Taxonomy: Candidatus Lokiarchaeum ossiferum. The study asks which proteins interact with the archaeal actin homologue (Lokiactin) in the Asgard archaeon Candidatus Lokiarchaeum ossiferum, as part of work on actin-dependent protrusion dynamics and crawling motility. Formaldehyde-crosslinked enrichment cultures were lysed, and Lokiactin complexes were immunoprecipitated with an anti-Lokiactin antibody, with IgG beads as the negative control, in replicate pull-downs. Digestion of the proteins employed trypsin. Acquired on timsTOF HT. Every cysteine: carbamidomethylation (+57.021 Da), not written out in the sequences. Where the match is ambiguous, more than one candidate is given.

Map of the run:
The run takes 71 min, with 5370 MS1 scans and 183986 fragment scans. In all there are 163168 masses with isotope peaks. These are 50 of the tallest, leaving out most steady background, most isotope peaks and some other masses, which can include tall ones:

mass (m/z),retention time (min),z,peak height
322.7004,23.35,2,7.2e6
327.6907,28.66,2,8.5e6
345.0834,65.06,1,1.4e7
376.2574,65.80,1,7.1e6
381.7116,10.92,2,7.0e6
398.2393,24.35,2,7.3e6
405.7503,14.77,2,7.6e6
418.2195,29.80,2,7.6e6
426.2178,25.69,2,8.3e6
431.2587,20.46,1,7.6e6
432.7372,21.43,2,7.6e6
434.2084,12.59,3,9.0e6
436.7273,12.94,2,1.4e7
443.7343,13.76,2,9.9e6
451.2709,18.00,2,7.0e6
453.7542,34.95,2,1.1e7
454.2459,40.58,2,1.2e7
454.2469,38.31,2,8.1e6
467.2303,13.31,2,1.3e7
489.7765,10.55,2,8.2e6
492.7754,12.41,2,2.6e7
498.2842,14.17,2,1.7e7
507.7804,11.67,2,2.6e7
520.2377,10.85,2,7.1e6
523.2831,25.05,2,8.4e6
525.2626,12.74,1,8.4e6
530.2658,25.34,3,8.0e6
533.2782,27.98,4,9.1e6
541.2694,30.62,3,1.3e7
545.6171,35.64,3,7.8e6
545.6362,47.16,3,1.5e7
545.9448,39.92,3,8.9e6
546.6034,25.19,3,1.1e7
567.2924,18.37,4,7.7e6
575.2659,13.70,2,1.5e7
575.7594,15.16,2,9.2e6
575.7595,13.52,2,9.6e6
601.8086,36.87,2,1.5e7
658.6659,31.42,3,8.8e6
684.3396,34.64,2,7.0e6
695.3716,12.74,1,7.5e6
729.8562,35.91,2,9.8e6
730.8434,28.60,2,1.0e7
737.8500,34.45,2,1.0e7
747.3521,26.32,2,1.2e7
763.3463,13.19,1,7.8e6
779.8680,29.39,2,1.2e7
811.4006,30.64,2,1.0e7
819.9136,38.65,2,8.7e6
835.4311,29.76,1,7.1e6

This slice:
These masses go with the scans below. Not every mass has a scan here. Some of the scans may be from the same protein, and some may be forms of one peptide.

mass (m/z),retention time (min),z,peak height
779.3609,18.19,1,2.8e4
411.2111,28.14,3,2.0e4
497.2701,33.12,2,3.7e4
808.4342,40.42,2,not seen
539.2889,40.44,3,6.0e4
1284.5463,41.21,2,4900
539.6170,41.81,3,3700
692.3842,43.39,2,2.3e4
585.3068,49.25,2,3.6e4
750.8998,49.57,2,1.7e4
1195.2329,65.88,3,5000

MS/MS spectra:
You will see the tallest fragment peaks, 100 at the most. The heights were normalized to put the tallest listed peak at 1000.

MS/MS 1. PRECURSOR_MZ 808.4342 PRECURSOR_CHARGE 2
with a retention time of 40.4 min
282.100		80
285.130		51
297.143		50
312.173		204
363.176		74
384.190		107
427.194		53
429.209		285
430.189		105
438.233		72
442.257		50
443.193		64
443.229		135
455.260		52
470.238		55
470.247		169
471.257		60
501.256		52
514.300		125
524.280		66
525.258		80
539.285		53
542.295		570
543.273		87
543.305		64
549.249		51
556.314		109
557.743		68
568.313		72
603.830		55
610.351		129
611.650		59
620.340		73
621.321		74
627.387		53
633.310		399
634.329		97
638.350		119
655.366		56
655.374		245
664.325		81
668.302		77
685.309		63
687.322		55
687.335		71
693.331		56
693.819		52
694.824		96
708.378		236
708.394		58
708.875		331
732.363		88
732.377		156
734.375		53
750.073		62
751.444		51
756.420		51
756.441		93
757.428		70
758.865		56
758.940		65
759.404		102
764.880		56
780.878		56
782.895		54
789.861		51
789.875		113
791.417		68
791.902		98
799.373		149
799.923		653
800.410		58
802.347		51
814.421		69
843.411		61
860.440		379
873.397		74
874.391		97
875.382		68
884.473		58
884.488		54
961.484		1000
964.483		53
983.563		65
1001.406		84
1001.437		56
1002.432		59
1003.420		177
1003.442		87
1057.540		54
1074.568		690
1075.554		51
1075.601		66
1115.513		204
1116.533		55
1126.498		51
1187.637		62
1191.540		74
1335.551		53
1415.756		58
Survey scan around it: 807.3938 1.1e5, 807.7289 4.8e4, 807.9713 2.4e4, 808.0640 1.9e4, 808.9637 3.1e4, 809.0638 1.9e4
Proposed peptides:
- VTNNLLTQVYSAHR (prob. 99%)
Source protein: FUZ/MON1/HPS1 first Longin domain-containing protein (NEF87_000732, A0ABY6HLR8)
Matched peaks: y8+ = 961.484, y9+ = 1074.568, prec-NH3++ = 799.923, b5+ = 542.295, y5+ = 633.310, y7+ = 860.440, y12++ isotope = 708.875, b4+ = 429.209, b6+ = 655.374, y12++ = 708.378, y2+ = 312.173, y4+ = 470.247, y6+ = 732.377, a5+ = 514.300, b6-NH3+ = 638.350, b5-NH3+ = 525.258, b5-H2O+ = 524.280, b9+ = 983.563, y10+ = 1187.637, y7-NH3+ = 843.411, y12+ = 1415.756, b8+ = 884.488, y9-NH3+ = 1057.540, int(NNLL) = 455.260, b7+ = 756.420

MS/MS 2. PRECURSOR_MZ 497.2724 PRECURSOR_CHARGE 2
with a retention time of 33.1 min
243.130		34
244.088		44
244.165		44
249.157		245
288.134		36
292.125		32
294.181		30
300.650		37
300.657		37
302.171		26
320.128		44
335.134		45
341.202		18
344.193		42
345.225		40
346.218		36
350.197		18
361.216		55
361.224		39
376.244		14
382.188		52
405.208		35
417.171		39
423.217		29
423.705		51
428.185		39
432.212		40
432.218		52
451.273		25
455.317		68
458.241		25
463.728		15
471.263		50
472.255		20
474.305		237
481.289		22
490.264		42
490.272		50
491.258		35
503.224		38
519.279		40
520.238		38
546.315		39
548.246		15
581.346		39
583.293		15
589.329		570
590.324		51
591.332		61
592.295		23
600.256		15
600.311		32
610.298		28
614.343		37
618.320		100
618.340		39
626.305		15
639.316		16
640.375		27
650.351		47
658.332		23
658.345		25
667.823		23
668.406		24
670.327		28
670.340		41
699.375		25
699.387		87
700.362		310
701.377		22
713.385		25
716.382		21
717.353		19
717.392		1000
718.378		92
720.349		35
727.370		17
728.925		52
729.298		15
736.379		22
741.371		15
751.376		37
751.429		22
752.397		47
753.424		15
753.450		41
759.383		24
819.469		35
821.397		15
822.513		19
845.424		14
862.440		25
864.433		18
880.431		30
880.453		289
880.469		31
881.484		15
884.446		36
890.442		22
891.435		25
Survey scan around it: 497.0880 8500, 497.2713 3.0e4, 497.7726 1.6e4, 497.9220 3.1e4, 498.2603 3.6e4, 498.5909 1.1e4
Proposed peptides:
- LYQDLSRV (prob. 99%)
Source protein: FUZ/MON1/HPS1 first Longin domain-containing protein (NEF87_000732, A0ABY6HLR8)
Matched peaks: y6+ = 717.392, y5+ = 589.329, y6-NH3+ = 700.362, y7+ = 880.453, a2+ = 249.157, y4+ = 474.305, y3+ = 361.216, y7-NH3++ = 432.218, y3-NH3+ = 344.193, b4+ = 520.238, b6+ = 720.349, b3+ = 405.208, y6-H2O+ = 699.375, y7-H2O+ = 862.440, y6-H2O++ = 350.197

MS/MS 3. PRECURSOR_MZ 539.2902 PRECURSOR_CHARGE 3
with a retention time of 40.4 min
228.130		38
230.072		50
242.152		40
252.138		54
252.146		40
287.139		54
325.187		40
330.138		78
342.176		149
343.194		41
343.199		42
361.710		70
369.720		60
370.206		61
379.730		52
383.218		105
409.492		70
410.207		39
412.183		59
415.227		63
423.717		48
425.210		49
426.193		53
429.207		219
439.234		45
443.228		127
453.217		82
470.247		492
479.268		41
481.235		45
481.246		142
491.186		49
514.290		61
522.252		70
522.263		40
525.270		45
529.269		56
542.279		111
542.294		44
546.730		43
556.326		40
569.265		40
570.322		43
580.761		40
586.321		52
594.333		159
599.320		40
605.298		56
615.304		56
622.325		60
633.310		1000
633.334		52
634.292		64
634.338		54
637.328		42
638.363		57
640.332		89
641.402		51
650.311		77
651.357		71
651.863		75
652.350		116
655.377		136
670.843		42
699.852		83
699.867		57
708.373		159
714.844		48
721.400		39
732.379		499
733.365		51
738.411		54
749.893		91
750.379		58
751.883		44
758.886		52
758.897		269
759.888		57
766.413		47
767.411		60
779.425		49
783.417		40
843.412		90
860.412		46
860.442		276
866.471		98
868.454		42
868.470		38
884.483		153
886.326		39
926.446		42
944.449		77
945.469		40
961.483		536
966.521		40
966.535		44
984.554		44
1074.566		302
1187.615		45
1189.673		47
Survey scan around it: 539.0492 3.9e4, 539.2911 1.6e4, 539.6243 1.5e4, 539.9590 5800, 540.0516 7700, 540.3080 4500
Same neutral mass as scan 1, in a different charge state and at about the same time. Shared peaks include that scan's b8+, y4+, y5+, y6+, y7+, y8+, y9+ and y12++.
Proposed peptides:
- VTNNLLTQVYSAHR (prob. 99%)
Source protein: FUZ/MON1/HPS1 first Longin domain-containing protein (NEF87_000732, A0ABY6HLR8)
Matched peaks: y5+ = 633.310, y8+ = 961.483, y6+ = 732.379, y4+ = 470.247, y9+ = 1074.566, y7+ = 860.442, y13++ = 758.897, b4+ = 429.207, y12++ = 708.373, y10++ = 594.333, b8+ = 884.483, int(NNL) = 342.176, y8++ = 481.246, b6+ = 655.377, int(TNNL) = 443.228, y3+ = 383.218, b8-H2O+ = 866.471, y13-H2O++ = 749.893, y7-NH3+ = 843.412, y4-NH3+ = 453.217, int(TNN) = 330.138, y11++ isotope = 651.863, y11++ = 651.357, b4-NH3+ = 412.183, y13-NH3++ = 750.379, y5-H2O+ = 615.304, b7-H2O+ = 738.411, b5-NH3+ = 525.270, b5+ = 542.294, int(LTQ) = 343.199, b9-NH3+ = 966.521, int(LTQ-H2O) = 325.187

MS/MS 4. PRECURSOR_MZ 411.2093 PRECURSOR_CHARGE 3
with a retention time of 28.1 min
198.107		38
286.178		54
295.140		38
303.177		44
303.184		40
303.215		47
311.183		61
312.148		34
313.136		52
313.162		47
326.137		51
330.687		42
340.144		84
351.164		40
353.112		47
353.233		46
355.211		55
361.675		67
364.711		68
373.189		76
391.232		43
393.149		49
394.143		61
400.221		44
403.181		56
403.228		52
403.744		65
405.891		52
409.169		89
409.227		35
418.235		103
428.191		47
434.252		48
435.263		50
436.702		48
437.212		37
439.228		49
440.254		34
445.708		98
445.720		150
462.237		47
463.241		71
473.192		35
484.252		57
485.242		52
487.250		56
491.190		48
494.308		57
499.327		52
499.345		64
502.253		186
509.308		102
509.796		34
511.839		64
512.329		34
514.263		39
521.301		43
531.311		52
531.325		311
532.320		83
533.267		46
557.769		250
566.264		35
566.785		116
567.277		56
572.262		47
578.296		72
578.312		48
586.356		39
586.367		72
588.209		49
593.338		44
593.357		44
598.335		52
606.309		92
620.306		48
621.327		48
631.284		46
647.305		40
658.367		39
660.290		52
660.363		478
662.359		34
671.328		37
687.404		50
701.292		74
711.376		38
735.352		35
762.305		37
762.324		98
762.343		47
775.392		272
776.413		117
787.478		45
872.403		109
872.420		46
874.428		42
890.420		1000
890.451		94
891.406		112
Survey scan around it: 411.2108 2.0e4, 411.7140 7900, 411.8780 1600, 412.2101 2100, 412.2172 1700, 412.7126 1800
Proposed peptides:
- VEIDDELDRK (prob. 99%)
Source protein: Myo-inositol 2-dehydrogenase (NEF87_004343, A0ABY6HX08)
Matched peaks: y7+ = 890.420, y5+ = 660.363, y4+ = 531.325, y6+ = 775.392, y9-H2O++ = 557.769, y8++ = 502.253, y7++ = 445.720, y9++ = 566.785, y7-H2O+ = 872.403, y3+ = 418.235, b6+ = 701.292, y7-H2O++ = 436.702, b5+ = 572.262, y2+ = 303.215, y5++ = 330.687, int(ELDR) = 514.263

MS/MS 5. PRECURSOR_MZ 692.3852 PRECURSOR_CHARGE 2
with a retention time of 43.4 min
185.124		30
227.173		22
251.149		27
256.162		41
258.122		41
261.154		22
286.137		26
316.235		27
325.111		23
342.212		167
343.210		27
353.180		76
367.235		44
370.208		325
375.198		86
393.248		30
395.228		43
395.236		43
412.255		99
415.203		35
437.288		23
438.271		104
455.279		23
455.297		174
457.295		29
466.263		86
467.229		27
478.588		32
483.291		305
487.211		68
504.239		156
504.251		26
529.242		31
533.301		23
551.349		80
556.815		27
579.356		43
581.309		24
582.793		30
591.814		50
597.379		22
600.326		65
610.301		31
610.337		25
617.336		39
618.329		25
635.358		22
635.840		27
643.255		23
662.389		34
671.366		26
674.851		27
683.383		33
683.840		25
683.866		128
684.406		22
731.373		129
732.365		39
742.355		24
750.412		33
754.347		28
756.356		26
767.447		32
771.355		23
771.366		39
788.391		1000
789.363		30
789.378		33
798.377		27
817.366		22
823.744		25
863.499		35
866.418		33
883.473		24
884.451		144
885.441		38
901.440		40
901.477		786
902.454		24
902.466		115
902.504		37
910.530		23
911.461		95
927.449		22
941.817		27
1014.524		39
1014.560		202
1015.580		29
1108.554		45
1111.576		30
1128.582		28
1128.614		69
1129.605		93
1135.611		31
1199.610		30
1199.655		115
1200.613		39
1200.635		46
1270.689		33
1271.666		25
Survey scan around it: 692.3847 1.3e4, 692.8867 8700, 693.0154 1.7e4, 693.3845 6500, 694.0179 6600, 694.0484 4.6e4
Proposed peptides:
- IAANILGNIENNK (prob. 99%)
Source protein: FUZ/MON1/HPS1 first Longin domain-containing protein (NEF87_000732, A0ABY6HLR8)
Matched peaks: y7+ = 788.391, y8+ = 901.477, b4+ = 370.208, b5+ = 483.291, y9+ = 1014.560, a5+ = 455.297, a4+ = 342.212, y4+ = 504.239, y8-NH3+ = 884.451, y6+ = 731.373, prec-NH3++ = 683.866, y11+ = 1199.655, int(ANIL) = 412.255, b5-NH3+ = 466.263, y3+ = 375.198, b4-NH3+ = 353.180, y10+ = 1128.614, y4-NH3+ = 487.211, y11++ = 600.326, y11-NH3++ = 591.814, b6-NH3+ = 579.356, b3+ = 256.162, y7-NH3+ = 771.366, y5+ = 617.336, b9-NH3+ = 863.499, prec-H2O++ = 683.383, y12+ = 1270.689, b8-NH3+ = 750.412, b8+ = 767.447, y10-NH3+ = 1111.576, y12++ = 635.840, y8-H2O+ = 883.473, y2+ = 261.154

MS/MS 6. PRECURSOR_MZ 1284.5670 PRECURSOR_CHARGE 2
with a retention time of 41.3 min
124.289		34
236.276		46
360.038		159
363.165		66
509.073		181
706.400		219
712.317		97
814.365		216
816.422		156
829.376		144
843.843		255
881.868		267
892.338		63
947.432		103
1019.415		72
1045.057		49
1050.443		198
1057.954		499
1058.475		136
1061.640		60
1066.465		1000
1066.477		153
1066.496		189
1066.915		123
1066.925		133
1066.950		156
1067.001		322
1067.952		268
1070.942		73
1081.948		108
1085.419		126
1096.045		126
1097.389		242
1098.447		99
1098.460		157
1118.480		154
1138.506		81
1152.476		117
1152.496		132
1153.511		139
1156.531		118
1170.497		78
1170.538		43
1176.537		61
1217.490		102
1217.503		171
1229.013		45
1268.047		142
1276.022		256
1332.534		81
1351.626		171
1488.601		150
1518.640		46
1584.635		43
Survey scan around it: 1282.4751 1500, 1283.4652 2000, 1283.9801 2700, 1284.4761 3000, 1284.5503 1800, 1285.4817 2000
Proposed peptides: none found

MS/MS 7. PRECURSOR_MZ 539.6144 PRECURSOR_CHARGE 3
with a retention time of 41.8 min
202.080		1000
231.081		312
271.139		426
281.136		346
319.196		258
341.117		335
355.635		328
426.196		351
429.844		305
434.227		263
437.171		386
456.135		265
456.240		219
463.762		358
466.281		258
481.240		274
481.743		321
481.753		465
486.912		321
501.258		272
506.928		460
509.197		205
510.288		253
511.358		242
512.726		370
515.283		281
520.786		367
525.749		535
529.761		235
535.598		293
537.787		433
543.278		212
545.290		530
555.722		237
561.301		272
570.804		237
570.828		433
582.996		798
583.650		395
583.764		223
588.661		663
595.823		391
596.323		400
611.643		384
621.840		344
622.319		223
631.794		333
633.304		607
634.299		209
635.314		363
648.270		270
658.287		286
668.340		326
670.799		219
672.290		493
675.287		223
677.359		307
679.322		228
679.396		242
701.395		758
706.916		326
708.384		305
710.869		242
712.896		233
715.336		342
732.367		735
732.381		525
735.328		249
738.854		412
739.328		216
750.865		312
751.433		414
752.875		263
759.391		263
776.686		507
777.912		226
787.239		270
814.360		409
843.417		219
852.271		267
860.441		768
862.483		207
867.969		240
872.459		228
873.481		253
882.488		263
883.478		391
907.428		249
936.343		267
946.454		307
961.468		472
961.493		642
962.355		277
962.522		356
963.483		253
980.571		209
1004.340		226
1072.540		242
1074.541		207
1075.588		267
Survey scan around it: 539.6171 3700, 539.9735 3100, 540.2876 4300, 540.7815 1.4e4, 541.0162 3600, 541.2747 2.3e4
Proposed peptides:
- VTN[+0.9840]NLLTQVYSAHR (prob. 40%)
- VTNN[+0.9840]LLTQVYSAHR (prob. 30%)
- none of these (prob. 30%)
Same sequence; the site is what is uncertain.
Source protein: FUZ/MON1/HPS1 first Longin domain-containing protein (NEF87_000732, A0ABY6HLR8), if the peptide is right
Matched peaks under the best match: y7+ = 860.441, y8+ = 961.493, y5+ = 633.304, y6+ = 732.381, y9++ = 537.787, y8++ isotope = 481.743, y13-NH3++ = 750.865, a5+ = 515.283, y8++ = 481.240, y13++ = 759.391, y7-NH3+ = 843.417, b5+ = 543.278

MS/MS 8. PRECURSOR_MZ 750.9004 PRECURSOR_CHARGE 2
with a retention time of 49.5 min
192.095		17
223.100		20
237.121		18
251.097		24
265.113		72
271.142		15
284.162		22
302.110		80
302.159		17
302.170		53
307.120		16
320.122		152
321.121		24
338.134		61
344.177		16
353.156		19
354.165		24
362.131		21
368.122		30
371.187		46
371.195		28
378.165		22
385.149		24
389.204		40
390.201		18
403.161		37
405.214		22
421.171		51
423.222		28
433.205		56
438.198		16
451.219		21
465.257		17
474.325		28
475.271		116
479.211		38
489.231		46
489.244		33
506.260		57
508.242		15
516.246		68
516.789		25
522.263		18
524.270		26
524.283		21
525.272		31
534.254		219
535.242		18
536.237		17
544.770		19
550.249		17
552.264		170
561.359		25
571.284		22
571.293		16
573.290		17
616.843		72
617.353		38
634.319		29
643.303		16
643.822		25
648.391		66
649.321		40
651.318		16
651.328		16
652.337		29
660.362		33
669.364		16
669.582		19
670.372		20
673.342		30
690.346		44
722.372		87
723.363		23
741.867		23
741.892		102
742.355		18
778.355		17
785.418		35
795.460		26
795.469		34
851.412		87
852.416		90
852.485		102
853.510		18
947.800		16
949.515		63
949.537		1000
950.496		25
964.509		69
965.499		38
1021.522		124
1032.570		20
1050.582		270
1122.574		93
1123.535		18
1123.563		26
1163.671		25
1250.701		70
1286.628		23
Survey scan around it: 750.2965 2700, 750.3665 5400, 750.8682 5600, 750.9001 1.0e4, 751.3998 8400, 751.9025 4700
Proposed peptides:
- YSSLTPGFSSLTLK (prob. 99%)
Source protein: FUZ/MON1/HPS1 first Longin domain-containing protein (NEF87_000732, A0ABY6HLR8)
Matched peaks: y9+ = 949.537, y10+ = 1050.582, b5-H2O+ = 534.254, b5+ = 552.264, b3-H2O+ = 320.122, y9++ = 475.271, prec-H2O++ = 741.892, y8+ = 852.485, y12-H2O++ = 616.843, y12+ = 1250.701, y6+ = 648.391, b3+ = 338.134, b4-H2O+ = 433.205, int(SLT) = 302.170, int(SSLT) = 389.204, b6+ = 649.321, y13-H2O++ = 660.362, a4+ = 423.222, y4+ = 474.325, y7+ = 795.460, a5+ = 524.270, y11+ = 1163.671, y10-H2O++ = 516.789, y5+ = 561.359, int(SLT-H2O) = 284.162, b4+ = 451.219, y10-H2O+ = 1032.570, y13++ = 669.364
Likely co-fragmented peptide: VDYTGLEAEFEVK [z=2] - b3+ = 378.165, b4+ = 479.211, b5+ = 536.237, y6+ = 722.372, y7+ = 851.412, y9+ = 1021.522, y10+ = 1122.574

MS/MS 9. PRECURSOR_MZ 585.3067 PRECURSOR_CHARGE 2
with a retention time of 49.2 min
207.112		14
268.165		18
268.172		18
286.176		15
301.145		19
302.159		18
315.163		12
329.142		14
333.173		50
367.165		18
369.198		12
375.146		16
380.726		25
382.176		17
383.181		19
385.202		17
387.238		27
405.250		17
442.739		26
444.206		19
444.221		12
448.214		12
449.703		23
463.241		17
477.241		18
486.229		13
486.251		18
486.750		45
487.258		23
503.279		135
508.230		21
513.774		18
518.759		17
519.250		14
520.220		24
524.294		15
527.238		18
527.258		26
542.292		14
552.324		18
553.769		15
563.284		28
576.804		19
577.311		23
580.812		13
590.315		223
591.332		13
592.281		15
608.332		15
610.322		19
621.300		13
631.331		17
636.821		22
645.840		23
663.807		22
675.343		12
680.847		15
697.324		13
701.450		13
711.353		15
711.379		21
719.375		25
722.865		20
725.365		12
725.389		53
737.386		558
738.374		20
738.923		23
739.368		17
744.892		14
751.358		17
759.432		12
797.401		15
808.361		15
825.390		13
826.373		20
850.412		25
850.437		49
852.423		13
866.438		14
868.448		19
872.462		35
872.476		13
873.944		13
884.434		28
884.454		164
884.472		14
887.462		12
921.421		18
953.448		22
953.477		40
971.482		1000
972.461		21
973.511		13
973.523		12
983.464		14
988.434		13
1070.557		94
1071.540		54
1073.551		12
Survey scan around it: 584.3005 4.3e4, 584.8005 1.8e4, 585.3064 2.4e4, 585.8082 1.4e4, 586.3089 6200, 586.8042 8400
Proposed peptides:
- VVSFFSGLGEK (prob. 90%)
Source protein: FUZ/MON1/HPS1 first Longin domain-containing protein (NEF87_000732, A0ABY6HLR8)
Matched peaks: y9+ = 971.482, y7+ = 737.386, y6+ = 590.315, y8+ = 884.454, y5+ = 503.279, y10+ = 1070.557, y3+ = 333.173, y9-H2O+ = 953.477, y10-NH3++ = 527.258, y7-H2O+ = 719.375, prec-NH3++ isotope = 577.311, prec-NH3++ = 576.804, y9-H2O++ = 477.241, y9++ = 486.251, b3-H2O+ = 268.165, int(SFF) = 382.176, b3+ = 286.176, y8-H2O+ = 866.438, y3-H2O+ = 315.163, y7++ = 369.198

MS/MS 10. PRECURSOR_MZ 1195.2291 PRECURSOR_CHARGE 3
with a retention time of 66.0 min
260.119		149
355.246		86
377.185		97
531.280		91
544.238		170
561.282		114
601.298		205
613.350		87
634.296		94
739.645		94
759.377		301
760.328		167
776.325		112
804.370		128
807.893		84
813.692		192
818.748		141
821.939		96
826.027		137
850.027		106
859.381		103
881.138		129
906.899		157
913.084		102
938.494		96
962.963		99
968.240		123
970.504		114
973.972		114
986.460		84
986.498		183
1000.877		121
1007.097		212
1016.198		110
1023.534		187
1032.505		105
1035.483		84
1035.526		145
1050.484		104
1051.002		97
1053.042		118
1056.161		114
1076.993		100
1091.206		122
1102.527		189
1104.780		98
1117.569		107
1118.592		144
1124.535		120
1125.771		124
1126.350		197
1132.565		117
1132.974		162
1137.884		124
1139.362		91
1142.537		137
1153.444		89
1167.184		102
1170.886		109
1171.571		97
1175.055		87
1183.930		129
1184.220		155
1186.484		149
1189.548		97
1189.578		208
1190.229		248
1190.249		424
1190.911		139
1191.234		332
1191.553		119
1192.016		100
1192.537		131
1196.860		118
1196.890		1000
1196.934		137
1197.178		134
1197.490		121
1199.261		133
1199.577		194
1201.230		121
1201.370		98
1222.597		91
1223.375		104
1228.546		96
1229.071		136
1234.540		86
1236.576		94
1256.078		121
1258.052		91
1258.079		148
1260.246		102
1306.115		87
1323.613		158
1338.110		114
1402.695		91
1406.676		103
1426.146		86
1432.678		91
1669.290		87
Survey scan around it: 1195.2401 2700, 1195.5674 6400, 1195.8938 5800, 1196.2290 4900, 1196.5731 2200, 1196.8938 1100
Proposed peptides: none found

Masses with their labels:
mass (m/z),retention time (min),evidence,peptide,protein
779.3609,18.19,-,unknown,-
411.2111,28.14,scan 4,VEIDDELDRK,Myo-inositol 2-dehydrogenase (A0ABY6HX08)
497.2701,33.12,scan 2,LYQDLSRV,FUZ/MON1/HPS1 first Longin domain-containing protein (A0ABY6HLR8)
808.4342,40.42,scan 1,VTNNLLTQVYSAHR,FUZ/MON1/HPS1 first Longin domain-containing protein (A0ABY6HLR8)
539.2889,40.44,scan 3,VTNNLLTQVYSAHR,FUZ/MON1/HPS1 first Longin domain-containing protein (A0ABY6HLR8)
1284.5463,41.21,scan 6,unknown,-
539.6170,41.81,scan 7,VTN[+0.9840]NLLTQVYSAHR (only a guess),"FUZ/MON1/HPS1 first Longin domain-containing protein (A0ABY6HLR8), if the peptide is right"
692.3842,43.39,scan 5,IAANILGNIENNK,FUZ/MON1/HPS1 first Longin domain-containing protein (A0ABY6HLR8)
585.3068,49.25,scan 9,VVSFFSGLGEK,FUZ/MON1/HPS1 first Longin domain-containing protein (A0ABY6HLR8)
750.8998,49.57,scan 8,YSSLTPGFSSLTLK,FUZ/MON1/HPS1 first Longin domain-containing protein (A0ABY6HLR8)
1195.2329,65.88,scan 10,unknown,-

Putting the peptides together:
- Scans 1, 2, 3, 5, 8 and 9: 5 peptides of FUZ/MON1/HPS1 first Longin domain-containing protein (NEF87_000732, A0ABY6HLR8). These scans cover residues 28-55, 59-69, 98-110 and 118-125 of its 125 residues. Scan 7 may belong here too.